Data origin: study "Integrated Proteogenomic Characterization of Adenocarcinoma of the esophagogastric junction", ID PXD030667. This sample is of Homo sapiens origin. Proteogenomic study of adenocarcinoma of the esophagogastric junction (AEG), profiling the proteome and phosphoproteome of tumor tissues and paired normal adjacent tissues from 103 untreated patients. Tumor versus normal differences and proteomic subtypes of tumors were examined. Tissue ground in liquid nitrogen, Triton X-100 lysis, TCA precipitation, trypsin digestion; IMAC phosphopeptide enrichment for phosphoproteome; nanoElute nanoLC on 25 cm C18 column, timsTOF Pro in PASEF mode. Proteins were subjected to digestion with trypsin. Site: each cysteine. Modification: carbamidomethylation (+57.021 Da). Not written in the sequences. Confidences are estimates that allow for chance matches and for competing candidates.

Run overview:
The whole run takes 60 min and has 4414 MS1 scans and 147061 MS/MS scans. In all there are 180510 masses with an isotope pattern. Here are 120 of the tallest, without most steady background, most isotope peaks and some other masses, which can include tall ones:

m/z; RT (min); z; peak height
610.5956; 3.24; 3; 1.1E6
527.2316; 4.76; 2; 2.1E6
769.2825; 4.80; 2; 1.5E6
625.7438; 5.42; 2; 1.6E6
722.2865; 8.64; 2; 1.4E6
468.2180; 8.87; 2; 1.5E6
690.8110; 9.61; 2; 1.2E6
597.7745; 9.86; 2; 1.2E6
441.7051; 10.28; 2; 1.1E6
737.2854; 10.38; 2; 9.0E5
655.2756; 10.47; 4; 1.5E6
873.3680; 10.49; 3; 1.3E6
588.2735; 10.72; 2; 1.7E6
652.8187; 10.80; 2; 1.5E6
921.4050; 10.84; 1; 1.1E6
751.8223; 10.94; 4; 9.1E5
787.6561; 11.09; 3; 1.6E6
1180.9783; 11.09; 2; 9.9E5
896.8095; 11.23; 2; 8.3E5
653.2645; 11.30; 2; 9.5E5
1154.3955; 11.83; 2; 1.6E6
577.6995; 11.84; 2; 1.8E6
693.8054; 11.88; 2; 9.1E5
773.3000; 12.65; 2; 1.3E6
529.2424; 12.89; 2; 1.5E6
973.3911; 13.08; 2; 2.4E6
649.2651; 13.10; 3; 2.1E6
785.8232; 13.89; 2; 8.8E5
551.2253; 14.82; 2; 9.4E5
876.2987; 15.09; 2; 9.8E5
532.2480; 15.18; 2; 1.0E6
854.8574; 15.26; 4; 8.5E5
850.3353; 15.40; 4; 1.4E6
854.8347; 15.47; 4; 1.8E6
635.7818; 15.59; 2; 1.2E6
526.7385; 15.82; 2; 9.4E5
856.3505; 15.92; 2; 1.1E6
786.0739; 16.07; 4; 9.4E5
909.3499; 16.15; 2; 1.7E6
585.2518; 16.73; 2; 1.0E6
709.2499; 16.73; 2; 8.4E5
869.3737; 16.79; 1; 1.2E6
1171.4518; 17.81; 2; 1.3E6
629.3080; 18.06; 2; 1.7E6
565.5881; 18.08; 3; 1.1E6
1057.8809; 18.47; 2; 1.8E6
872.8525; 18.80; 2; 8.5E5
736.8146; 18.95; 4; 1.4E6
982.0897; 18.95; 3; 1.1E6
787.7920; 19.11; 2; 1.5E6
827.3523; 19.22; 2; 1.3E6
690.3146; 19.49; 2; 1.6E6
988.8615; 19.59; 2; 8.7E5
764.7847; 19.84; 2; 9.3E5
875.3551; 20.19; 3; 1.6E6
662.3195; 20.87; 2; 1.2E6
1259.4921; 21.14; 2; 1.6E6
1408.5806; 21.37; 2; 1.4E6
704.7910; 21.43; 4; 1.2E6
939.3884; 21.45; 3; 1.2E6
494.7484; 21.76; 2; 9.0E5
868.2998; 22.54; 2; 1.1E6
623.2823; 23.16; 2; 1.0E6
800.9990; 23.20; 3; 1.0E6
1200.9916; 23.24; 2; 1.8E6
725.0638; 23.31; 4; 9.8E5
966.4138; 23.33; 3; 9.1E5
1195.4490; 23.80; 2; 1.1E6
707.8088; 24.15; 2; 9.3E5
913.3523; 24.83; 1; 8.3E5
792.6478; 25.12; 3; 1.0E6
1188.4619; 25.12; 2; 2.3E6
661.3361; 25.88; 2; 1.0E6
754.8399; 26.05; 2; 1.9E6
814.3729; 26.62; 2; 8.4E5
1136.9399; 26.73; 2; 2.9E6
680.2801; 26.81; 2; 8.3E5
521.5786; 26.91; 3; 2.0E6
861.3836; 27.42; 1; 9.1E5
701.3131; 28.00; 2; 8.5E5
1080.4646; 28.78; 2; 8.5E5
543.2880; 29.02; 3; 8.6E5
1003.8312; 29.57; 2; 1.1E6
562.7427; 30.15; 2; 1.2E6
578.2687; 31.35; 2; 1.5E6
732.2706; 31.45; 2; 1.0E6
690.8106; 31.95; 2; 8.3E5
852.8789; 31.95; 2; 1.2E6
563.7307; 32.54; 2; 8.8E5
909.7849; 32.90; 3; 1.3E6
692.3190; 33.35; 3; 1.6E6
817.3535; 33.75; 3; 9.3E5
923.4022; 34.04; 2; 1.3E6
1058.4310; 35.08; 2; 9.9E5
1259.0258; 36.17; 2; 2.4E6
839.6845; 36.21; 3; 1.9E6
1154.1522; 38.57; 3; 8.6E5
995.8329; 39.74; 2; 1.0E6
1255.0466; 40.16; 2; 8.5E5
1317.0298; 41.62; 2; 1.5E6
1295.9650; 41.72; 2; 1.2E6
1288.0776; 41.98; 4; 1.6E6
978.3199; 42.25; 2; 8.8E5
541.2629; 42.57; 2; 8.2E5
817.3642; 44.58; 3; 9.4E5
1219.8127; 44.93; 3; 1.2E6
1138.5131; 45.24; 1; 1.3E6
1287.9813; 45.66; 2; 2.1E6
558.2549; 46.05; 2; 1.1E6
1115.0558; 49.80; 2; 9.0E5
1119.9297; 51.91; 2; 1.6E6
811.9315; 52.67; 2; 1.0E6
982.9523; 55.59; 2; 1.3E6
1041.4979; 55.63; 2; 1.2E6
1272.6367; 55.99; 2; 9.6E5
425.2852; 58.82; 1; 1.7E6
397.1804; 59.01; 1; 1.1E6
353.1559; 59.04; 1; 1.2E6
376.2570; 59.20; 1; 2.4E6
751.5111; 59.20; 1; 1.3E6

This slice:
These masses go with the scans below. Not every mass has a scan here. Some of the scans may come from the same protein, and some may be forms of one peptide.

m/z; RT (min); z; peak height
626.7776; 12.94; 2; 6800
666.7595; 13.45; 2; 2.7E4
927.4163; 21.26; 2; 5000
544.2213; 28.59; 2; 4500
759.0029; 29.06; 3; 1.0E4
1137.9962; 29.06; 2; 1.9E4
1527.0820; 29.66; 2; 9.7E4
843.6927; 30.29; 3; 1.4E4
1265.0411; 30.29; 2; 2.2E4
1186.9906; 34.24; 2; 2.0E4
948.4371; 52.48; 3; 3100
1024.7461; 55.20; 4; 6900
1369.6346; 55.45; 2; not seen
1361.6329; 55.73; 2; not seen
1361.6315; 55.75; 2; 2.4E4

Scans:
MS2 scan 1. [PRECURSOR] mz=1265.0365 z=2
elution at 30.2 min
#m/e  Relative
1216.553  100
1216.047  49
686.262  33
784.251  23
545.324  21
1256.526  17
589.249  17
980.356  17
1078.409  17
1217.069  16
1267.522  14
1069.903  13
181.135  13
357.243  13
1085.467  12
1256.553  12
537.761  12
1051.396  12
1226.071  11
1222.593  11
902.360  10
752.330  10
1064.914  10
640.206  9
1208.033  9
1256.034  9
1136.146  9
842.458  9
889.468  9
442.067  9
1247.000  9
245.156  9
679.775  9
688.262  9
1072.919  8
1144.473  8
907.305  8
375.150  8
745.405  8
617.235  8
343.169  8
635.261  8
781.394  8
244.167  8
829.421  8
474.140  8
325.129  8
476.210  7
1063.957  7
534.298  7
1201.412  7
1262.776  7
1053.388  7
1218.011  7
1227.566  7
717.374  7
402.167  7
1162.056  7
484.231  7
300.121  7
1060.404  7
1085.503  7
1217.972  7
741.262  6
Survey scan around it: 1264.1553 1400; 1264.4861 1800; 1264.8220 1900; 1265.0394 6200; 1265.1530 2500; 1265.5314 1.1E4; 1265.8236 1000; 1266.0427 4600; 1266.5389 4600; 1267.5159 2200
Fragment ions: 244.167 y2 | 343.169 b3 | 357.243 y3 | 375.150 internal SAES | 537.761 y11-NH3(2+) | 545.324 y5 | 589.249 a5 | 617.235 b5 | 686.262 b6-H3PO4 | 745.405 y7 | 784.251 b6 | 889.468 y9 | 980.356 b8 | 1051.396 b9 | 1078.409 b20-NH3(2+) | 1085.467 y20-NH3(2+) | 1216.047 precursor-H3PO4(2+) | 1216.553 precursor-H3PO4(2+) 13C | 1256.034 precursor-H2O(2+) | 1256.526 precursor-NH3(2+)
Candidate sequences:
  RADNCS[Phospho]PVAEEETTGSAESTLPK, probability 0.90
From: Protein TANC1 (TANC1, Q9C0D5)

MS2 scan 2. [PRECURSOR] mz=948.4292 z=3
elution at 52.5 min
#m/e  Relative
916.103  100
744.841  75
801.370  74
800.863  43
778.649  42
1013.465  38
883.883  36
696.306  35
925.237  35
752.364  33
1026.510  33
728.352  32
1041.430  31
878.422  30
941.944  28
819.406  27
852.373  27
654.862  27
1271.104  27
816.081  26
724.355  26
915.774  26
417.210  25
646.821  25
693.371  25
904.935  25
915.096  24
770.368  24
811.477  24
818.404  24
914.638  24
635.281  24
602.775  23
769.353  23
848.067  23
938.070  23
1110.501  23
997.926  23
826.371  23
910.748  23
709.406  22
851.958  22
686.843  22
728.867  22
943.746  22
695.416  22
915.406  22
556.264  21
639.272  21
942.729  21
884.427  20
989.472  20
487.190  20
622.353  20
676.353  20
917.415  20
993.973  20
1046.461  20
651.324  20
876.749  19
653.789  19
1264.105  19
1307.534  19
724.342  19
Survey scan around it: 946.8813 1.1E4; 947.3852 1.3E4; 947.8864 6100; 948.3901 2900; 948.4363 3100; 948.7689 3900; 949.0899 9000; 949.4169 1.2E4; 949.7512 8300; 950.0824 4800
Fragment ions: 639.272 y13(2+) | 646.821 y14-H3PO4(2+) | 651.324 y7 | 752.364 y8 | 800.863 y16(2+) | 801.370 y16(2+) 13C | 818.404 b15-H3PO4(2+) | 915.774 precursor-H3PO4(3+) | 1013.465 y11 | 1046.461 b19(2+) | 1110.501 y12
Candidate sequences:
  TSDPTQDLHFTPLLS[Phospho]PSSSTSASSTAK, probability 0.80
  TSDPTQDLHFT[Phospho]PLLSPSSSTSASSTAK, probability 0.10
Too few site-determining ions to place the modification firmly.
From: Protein TANC1 (TANC1, Q9C0D5)

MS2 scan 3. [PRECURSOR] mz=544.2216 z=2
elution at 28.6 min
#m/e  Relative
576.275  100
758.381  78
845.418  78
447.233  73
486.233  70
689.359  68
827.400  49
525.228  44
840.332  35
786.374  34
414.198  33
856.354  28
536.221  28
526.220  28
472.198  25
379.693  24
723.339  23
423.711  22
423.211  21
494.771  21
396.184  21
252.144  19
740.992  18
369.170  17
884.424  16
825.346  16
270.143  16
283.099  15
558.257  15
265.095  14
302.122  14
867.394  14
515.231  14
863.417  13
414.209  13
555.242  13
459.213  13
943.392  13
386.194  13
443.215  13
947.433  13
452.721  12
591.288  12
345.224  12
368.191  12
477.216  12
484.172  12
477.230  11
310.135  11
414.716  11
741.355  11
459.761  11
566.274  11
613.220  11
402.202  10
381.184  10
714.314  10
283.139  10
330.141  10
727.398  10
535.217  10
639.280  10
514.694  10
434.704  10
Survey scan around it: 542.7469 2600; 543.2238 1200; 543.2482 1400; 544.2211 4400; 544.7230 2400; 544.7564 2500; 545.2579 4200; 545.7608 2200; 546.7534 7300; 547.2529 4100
Fragment ions: 379.693 y6-H3PO4(2+) | 414.198 b5-H3PO4 | 423.211 y7-H3PO4(2+) | 423.711 y7-H3PO4(2+) 13C | 447.233 y3 | 472.198 y7(2+) | 535.217 precursor-H2O(2+) | 576.275 y4 | 689.359 y5 | 758.381 y6-H3PO4 | 845.418 y7-H3PO4 | 856.354 y6 | 943.392 y7
Candidate sequences:
  SGSS[Phospho]LEWNK, probability 0.98
From: Protein TANC1 (TANC1, Q9C0D5)

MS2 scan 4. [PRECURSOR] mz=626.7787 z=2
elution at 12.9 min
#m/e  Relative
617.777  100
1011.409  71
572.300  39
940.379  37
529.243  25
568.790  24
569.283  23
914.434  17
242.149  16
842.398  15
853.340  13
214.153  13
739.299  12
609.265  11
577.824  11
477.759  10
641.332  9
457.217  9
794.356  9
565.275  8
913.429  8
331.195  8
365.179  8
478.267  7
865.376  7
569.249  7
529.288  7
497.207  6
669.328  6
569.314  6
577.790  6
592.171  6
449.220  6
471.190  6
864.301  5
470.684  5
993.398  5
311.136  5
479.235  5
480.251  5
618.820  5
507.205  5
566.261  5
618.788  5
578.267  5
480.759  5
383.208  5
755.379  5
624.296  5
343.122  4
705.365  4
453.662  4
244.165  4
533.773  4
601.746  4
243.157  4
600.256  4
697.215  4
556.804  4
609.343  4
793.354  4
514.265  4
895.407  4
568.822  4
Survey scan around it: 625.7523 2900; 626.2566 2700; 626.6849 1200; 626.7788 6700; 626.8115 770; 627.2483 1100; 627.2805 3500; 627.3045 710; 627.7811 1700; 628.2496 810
Fragment ions: 214.153 a2 | 242.149 b2 | 244.165 y2 | 331.195 y3 | 457.217 y10-H3PO4(2+) | 470.684 y9(2+) | 497.207 y10-H2O(2+) | 514.265 b5 | 572.300 y6 | 577.790 precursor-H3PO4(2+) | 617.777 precursor-H2O(2+) | 641.332 y7-H3PO4 | 739.299 y7 | 842.398 y9-H3PO4 | 853.340 y8 | 913.429 y10-H3PO4 | 940.379 y9 | 993.398 y10-H2O | 1011.409 y10
Candidate sequences:
  QIASNS[Phospho]PGSSPK, probability 0.99
From: Protein TANC1 (TANC1, Q9C0D5)

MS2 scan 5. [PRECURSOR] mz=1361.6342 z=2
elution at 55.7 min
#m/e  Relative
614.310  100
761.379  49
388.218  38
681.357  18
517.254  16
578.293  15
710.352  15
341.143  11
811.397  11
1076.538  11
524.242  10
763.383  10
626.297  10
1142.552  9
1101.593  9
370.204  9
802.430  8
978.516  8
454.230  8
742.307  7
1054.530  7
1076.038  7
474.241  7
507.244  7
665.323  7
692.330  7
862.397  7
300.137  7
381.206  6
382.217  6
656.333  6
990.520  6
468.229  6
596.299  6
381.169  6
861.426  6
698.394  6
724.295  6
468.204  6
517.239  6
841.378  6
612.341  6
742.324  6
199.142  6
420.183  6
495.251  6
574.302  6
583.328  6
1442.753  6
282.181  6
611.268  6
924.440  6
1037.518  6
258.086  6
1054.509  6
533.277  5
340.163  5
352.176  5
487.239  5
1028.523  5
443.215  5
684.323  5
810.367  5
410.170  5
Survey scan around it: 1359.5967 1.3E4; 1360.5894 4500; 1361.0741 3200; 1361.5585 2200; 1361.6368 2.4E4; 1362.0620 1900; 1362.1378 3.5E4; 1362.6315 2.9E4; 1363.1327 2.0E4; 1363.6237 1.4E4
Fragment ions: 199.142 b2 | 341.143 internal PEN | 370.204 y4-H2O | 388.218 y4 | 454.230 internal PENL | 468.204 internal PEPGS | 474.241 b5 | 517.254 y5 | 596.299 y6-H2O | 614.310 y6 | 681.357 internal PENLNL | 761.379 y7 | 1076.038 y22-H3PO4(2+) | 1076.538 y22-H3PO4(2+) 13C | 1101.593 y10
Candidate sequences:
  VVGSMPTAGSAGS[Phospho]VPENLNLFPEPGSK, probability 0.50
  VVGSMPTAGS[Phospho]AGSVPENLNLFPEPGSK, probability 0.25
  VVGSMPT[Phospho]AGSAGSVPENLNLFPEPGSK, probability 0.10
Too few site-determining ions to place the modification firmly.
From: Stromal membrane-associated protein 2 (SMAP2, Q8WU79)

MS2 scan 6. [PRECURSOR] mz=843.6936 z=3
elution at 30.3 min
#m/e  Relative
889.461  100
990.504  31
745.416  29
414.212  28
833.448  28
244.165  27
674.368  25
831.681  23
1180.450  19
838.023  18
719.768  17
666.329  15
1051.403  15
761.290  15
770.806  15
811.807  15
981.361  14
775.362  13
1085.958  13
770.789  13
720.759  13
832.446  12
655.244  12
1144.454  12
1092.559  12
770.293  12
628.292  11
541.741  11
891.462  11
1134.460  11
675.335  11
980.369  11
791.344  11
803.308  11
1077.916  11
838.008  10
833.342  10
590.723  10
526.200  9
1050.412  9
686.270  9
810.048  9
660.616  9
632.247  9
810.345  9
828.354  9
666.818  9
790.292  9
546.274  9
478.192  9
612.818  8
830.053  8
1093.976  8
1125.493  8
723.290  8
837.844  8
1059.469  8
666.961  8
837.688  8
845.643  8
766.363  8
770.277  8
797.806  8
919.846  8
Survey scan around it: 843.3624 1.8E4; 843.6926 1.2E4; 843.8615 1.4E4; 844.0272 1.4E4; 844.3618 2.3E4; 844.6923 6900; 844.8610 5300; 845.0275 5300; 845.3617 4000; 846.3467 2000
The same neutral mass as scan 1, in a different charge state and at about the same time. Recurring here: scan 1's b8, b9, y2, y7 and y9.
Fragment ions: 244.165 y2 | 526.200 b9(2+) | 541.741 b10-H3PO4(2+) | 546.274 y11(2+) | 590.723 b10(2+) | 655.244 b11(2+) | 666.329 y13-H2O(2+) | 666.818 y13-NH3(2+) | 674.368 y6 | 675.335 y13(2+) | 686.270 b6-H3PO4 | 719.768 b12(2+) | 745.416 y7 | 761.290 b13-H2O(2+) | 766.363 y15-H2O(2+) | 770.293 b13(2+) | 770.789 b13(2+) 13C | 775.362 y15(2+) | 811.807 b14-H2O(2+) | 832.446 y8 | 837.688 precursor-H2O(3+) | 838.023 precursor-NH3(3+) | 889.461 y9 | 919.846 b17-NH3(2+) | 980.369 b8 | 990.504 y10 | 1051.403 b9 | 1077.916 b20-H2O(2+) | 1093.976 y20(2+) | 1134.460 b21-H2O(2+) | 1180.450 b10
Candidate sequences:
  RADNCS[Phospho]PVAEEETTGSAESTLPK, probability 0.99
From: Protein TANC1 (TANC1, Q9C0D5)

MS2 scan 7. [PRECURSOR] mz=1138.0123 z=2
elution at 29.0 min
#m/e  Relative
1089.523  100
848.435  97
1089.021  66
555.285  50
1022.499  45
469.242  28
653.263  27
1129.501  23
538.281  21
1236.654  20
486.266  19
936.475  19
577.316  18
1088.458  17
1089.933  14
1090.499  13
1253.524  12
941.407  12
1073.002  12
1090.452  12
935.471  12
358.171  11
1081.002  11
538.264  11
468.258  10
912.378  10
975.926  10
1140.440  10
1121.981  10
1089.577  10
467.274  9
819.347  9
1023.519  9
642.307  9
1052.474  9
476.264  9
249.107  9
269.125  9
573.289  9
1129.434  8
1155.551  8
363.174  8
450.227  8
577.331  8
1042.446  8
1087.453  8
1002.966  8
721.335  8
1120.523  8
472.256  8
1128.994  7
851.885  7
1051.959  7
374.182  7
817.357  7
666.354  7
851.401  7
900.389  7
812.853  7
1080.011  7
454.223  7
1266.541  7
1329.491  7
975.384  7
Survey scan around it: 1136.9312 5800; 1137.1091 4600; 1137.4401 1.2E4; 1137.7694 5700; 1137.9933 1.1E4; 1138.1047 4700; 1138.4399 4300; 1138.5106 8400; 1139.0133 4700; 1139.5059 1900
Fragment ions: 358.171 b4 | 468.258 b5-H2O | 469.242 b5-NH3 | 476.264 y4 | 486.266 b5 | 555.285 b6-H3PO4 | 577.316 y5 | 653.263 b6 | 848.435 y8 | 851.401 b17-H3PO4(2+) | 900.389 b17(2+) | 935.471 y9 | 941.407 b9-H3PO4 | 1002.966 y19-H3PO4(2+) | 1022.499 y10 | 1042.446 b10-H3PO4 | 1051.959 y19(2+) | 1089.021 precursor-H3PO4(2+) | 1089.523 precursor-H3PO4(2+) 13C | 1128.994 precursor-H2O(2+) | 1129.501 precursor-NH3(2+) | 1140.440 b10 | 1155.551 b11-H3PO4 | 1253.524 b11
Candidate sequences:
  TAANKS[Phospho]PCETISSPSSTLESK, probability 0.99
From: Protein TANC1 (TANC1, Q9C0D5)

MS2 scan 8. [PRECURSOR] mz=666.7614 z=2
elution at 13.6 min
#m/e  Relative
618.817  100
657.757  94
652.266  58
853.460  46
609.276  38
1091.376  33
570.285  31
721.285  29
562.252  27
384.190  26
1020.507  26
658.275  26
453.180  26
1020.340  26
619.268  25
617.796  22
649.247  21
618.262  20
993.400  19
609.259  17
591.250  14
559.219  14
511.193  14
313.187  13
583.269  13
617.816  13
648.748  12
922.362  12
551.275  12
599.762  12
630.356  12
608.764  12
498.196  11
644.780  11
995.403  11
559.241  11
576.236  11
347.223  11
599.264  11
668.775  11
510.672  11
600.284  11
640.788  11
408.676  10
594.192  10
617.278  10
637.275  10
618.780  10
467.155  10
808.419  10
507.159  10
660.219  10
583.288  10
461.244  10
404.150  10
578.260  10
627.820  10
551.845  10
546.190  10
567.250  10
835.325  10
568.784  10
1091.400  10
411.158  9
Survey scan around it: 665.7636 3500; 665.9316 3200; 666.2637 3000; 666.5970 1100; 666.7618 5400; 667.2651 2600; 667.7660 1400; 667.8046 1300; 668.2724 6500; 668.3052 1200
Relative to scan 4, the neutral mass is about 79.97 Da heavier. Moved by the same mass, divided by the ion's charge: that scan's y6 to 652.266, y9 to 1020.340, y9(2+) to 510.672, y10 to 1091.376.
Fragment ions: 313.187 b3 | 467.155 y8(2+) | 498.196 y4 | 510.672 y9(2+) | 546.190 y10(2+) | 583.288 b6-H3PO4 | 652.266 y6 | 657.757 precursor-H2O(2+) | 721.285 y7-H3PO4 | 835.325 b8 | 922.362 y9-H3PO4 | 993.400 y10-H3PO4 | 1020.340 y9 | 1091.376 y10
Candidate sequences:
  QIASNS[Phospho]PGS[Phospho]SPK, probability 0.75
  QIASNS[Phospho]PGSS[Phospho]PK, probability 0.25
Too few site-determining ions to place the modification firmly.
From: Protein TANC1 (TANC1, Q9C0D5)

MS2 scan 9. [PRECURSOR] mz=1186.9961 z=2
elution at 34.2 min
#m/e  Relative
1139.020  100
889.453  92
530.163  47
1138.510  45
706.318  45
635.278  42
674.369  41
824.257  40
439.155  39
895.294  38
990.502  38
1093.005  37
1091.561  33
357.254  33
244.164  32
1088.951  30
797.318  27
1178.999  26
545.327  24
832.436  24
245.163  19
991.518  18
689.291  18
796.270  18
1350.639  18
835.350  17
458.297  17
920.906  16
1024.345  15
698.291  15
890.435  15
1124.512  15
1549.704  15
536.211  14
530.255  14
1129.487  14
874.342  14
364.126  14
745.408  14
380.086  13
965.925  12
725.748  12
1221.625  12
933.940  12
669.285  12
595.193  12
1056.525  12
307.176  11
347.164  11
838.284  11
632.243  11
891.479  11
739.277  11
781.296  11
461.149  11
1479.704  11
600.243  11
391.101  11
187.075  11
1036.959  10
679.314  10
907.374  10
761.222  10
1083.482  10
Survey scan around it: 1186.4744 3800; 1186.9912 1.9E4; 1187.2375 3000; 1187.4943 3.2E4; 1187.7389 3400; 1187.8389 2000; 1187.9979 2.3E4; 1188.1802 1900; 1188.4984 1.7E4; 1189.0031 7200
Relative to scan 1, the neutral mass is about 156.08 Da lighter. The peaks in common include scan 1's y2, y5, y7 and y9. Moved by the same mass: scan 1's b5 to 461.149 (b4 here), b8 to 824.257 (b7 here).
Fragment ions: 187.075 b2 | 244.164 y2 | 357.254 y3 | 364.126 internal S[Phospho]PV | 458.297 y4 | 461.149 b4 | 530.163 b5-H3PO4 | 545.327 y5 | 674.369 y6 | 745.408 y7 | 796.270 a7 | 797.318 b8-H3PO4 | 824.257 b7 | 832.436 y8 | 889.453 y9 | 895.294 b8 | 990.502 y10 | 1024.345 b9 | 1036.959 y19(2+) | 1091.561 y11 | 1549.704 y15
Candidate sequences:
  ADNCS[Phospho]PVAEEETTGSAESTLPK, probability 0.99
From: Protein TANC1 (TANC1, Q9C0D5)

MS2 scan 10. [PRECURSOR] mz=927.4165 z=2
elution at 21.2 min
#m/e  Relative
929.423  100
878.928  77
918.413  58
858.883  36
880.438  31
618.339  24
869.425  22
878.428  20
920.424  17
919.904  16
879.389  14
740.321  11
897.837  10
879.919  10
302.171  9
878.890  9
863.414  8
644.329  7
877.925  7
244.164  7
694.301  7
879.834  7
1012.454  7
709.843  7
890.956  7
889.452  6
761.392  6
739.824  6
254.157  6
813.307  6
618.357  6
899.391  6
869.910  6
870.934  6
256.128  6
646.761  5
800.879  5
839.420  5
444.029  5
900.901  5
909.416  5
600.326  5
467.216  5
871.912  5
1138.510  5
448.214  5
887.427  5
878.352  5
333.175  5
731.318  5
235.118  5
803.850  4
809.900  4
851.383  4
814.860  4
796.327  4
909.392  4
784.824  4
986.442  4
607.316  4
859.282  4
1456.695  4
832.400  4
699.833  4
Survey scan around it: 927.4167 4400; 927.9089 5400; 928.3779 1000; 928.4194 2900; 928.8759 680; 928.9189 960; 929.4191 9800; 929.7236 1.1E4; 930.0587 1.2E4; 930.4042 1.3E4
Fragment ions: 235.118 b2 | 256.128 internal PAS | 302.171 internal SLT | 600.326 y6-H2O | 607.316 b6 | 618.339 y6 | 731.318 y15(2+) | 809.900 y18-H3PO4(2+) | 858.883 y18(2+) | 878.428 precursor-H3PO4(2+) | 918.413 precursor-H2O(2+) | 1012.454 b11 | 1138.510 b13-H3PO4
Candidate sequences:
  HPASLTSSGSSGS[Phospho]PSSSIK, probability 0.70
  HPASLTS[Phospho]SGSSGSPSSSIK, probability 0.05
  HPASLTSS[Phospho]GSSGSPSSSIK, probability 0.05
Too few site-determining ions to place the modification firmly.
From: Protein TANC1 (TANC1, Q9C0D5), if the peptide is right

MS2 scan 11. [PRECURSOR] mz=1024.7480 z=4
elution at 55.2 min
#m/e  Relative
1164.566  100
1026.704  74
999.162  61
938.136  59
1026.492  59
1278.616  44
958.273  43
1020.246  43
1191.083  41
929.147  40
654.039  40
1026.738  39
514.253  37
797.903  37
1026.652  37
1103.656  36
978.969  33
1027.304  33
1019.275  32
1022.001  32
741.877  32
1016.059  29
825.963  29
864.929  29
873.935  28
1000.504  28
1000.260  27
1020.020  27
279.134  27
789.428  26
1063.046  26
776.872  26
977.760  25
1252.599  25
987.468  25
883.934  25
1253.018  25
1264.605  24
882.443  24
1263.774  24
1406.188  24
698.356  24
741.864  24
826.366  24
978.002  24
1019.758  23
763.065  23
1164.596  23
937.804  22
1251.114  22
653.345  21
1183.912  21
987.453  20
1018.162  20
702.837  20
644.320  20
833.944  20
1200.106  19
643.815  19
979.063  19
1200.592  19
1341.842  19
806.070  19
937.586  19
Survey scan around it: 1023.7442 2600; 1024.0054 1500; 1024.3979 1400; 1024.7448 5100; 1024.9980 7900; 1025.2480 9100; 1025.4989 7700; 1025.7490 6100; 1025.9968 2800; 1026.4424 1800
Fragment ions: no assignments
Candidate sequences: no confident match

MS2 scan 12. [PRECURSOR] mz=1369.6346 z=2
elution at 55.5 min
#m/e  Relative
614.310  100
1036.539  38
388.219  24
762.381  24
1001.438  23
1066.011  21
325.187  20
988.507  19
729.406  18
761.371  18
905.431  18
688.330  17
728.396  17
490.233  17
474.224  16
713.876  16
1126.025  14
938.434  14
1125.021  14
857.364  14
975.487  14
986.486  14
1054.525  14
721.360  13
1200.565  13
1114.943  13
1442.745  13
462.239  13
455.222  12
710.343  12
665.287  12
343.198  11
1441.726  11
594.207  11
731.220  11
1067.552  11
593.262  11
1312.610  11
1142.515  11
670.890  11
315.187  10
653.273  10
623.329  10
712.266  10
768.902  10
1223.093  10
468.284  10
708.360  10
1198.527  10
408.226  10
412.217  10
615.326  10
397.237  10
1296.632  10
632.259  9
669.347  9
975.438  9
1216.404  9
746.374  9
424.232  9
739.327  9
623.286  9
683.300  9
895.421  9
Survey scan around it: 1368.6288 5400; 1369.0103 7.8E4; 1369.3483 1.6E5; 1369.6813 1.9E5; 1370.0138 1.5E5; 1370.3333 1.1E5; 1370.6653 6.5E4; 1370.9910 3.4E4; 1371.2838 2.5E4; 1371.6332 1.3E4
Fragment ions: 325.187 b4-H2O | 343.198 b4 | 388.219 y4 | 462.239 a5 | 490.233 b5 | 614.310 y6 | 688.330 b7 | 721.360 y13(2+) | 761.371 y7 | 762.381 y14-NH3(2+) | 988.507 y9 | 1125.021 y22(2+) | 1198.527 y23(2+) | 1296.632 b15-H3PO4 | 1441.726 y13
Candidate sequences:
  VVGSM[Oxidation]PTAGSAGS[Phospho]VPENLNLFPEPGSK, probability 0.60
  VVGSM[Oxidation]PTAGS[Phospho]AGSVPENLNLFPEPGSK, probability 0.25
Too few site-determining ions to place the modification firmly.
From: Stromal membrane-associated protein 2 (SMAP2, Q8WU79)

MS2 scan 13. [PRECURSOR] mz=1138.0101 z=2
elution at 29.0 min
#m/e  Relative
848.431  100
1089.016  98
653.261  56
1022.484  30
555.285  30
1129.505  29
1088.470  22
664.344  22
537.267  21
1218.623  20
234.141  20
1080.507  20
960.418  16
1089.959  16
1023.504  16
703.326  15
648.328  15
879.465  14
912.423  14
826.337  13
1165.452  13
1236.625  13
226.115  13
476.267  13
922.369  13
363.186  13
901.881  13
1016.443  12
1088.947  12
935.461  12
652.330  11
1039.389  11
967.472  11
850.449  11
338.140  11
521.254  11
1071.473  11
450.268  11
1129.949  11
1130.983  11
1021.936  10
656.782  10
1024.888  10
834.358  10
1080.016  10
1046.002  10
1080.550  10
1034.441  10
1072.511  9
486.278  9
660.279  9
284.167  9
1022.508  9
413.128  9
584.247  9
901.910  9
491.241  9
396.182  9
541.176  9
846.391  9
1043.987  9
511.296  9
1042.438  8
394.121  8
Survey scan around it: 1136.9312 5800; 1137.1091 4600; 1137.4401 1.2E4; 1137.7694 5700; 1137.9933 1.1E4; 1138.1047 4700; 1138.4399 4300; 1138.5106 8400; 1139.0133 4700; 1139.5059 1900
Same precursor as scan 7 and at about the same time. Recurring here: that scan's b6, y4, y8, y9 and y10.
Fragment ions: 226.115 b3-H2O | 234.141 y2 | 363.186 y3 | 476.267 y4 | 555.285 b6-H3PO4 | 652.330 b7-H3PO4 | 653.261 b6 | 664.344 y6 | 846.391 y16-H3PO4(2+) | 848.431 y8 | 935.461 y9 | 967.472 y18-H3PO4(2+) | 1016.443 y18(2+) | 1022.508 y10 | 1039.389 b9 | 1042.438 b10-H3PO4 | 1089.016 precursor-H3PO4(2+) | 1129.505 precursor-NH3(2+) | 1218.623 y12-H2O | 1236.625 y12
Candidate sequences:
  TAANKS[Phospho]PCETISSPSSTLESK, probability 0.98
From: Protein TANC1 (TANC1, Q9C0D5)

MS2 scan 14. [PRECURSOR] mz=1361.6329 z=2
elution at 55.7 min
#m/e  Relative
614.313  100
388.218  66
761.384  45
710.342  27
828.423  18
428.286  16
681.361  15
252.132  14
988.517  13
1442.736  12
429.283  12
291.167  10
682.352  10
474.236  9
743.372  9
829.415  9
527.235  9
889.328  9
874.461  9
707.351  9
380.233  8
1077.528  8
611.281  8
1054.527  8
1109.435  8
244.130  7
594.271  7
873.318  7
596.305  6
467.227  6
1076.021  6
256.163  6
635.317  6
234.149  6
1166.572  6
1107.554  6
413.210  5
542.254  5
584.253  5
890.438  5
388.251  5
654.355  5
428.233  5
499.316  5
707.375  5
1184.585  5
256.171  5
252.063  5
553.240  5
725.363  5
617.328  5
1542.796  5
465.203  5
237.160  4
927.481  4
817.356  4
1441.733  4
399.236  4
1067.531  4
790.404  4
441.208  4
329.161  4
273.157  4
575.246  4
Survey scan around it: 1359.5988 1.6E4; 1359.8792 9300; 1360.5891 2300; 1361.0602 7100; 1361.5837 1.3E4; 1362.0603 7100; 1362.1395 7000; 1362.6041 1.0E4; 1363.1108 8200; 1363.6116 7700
Fragment ions: 234.149 y2 | 244.130 internal VGS | 256.163 b3 | 273.157 y3-H2O | 291.167 y3 | 388.218 y4 | 474.236 b5 | 596.305 y6-H2O | 614.313 y6 | 681.361 internal PENLNL | 725.363 b8-H2O | 743.372 b8 | 761.384 y7 | 874.461 y8 | 988.517 y9 | 1076.021 y22-H3PO4(2+) | 1441.733 y13
Candidate sequences:
  VVGSMPTAGSAGS[Phospho]VPENLNLFPEPGSK, probability 0.60
  VVGSMPTAGS[Phospho]AGSVPENLNLFPEPGSK, probability 0.25
  VVGSMPT[Phospho]AGSAGSVPENLNLFPEPGSK, probability 0.05
Too few site-determining ions to place the modification firmly.
From: Stromal membrane-associated protein 2 (SMAP2, Q8WU79)

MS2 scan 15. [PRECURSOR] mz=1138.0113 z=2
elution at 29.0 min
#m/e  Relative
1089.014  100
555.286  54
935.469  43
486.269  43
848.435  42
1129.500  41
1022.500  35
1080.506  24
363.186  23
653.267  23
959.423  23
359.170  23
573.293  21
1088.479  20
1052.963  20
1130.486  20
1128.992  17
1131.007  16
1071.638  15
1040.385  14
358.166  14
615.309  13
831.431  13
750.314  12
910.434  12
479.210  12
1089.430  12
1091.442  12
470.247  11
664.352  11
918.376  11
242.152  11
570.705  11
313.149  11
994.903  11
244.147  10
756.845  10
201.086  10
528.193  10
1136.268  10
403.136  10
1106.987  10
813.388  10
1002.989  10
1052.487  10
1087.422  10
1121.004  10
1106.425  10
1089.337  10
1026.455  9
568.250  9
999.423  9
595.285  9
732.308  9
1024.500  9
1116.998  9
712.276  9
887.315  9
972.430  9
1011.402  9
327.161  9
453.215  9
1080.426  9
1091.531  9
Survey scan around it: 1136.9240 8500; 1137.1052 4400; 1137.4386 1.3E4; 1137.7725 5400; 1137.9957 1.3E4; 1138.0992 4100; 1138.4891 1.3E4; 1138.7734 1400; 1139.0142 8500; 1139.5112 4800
The same precursor as scan 7 and at about the same time. The peaks in common include that scan's b4, b5, b6, y8, y9 and y10.
Fragment ions: 358.166 b4 | 363.186 y3 | 486.269 b5 | 555.286 b6-H3PO4 | 653.267 b6 | 664.352 y6 | 732.308 b7-H2O | 750.314 b7 | 848.435 y8 | 910.434 y17-H3PO4(2+) | 935.469 y9 | 959.423 y17(2+) | 1002.989 y19-H3PO4(2+) | 1022.500 y10 | 1089.014 precursor-H3PO4(2+) | 1128.992 precursor-H2O(2+) | 1129.500 precursor-NH3(2+)
Candidate sequences:
  TAANKS[Phospho]PCETISSPSSTLESK, probability 0.80
  TAANKSPCET[Phospho]ISSPSSTLESK, probability 0.20
Too few site-determining ions to place the modification firmly.
From: Protein TANC1 (TANC1, Q9C0D5)

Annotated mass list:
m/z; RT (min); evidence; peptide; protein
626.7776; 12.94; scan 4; QIASNS[Phospho]PGSSPK; TANC1
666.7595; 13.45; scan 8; QIASNS[Phospho]PGS[Phospho]SPK (site uncertain); TANC1
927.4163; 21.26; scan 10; HPASLTSSGSSGS[Phospho]PSSSIK (uncertain); TANC1, if the peptide is right
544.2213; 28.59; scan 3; SGSS[Phospho]LEWNK; TANC1
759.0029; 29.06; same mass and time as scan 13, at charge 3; TAANKS[Phospho]PCETISSPSSTLESK; TANC1
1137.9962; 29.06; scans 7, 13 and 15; TAANKS[Phospho]PCETISSPSSTLESK; TANC1
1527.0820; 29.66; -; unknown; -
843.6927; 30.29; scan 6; RADNCS[Phospho]PVAEEETTGSAESTLPK; TANC1
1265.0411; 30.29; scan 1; RADNCS[Phospho]PVAEEETTGSAESTLPK; TANC1
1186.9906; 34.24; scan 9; ADNCS[Phospho]PVAEEETTGSAESTLPK; TANC1
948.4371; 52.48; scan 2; TSDPTQDLHFTPLLS[Phospho]PSSSTSASSTAK (site uncertain); TANC1
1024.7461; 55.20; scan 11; unknown; -
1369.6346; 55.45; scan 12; VVGSM[Oxidation]PTAGSAGS[Phospho]VPENLNLFPEPGSK (site uncertain); SMAP2
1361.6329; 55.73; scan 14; VVGSMPTAGSAGS[Phospho]VPENLNLFPEPGSK (site uncertain); SMAP2
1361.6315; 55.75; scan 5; VVGSMPTAGSAGS[Phospho]VPENLNLFPEPGSK (site uncertain); SMAP2

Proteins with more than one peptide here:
- Scans 1, 2, 3, 4, 6, 7, 8, 9, 13 and 15: 6 peptides of Protein TANC1 (TANC1, Q9C0D5). These scans cover residues 202-222, 240-248, 265-287 and 439-477 of its 1861 residues. Scan 10 may belong here too.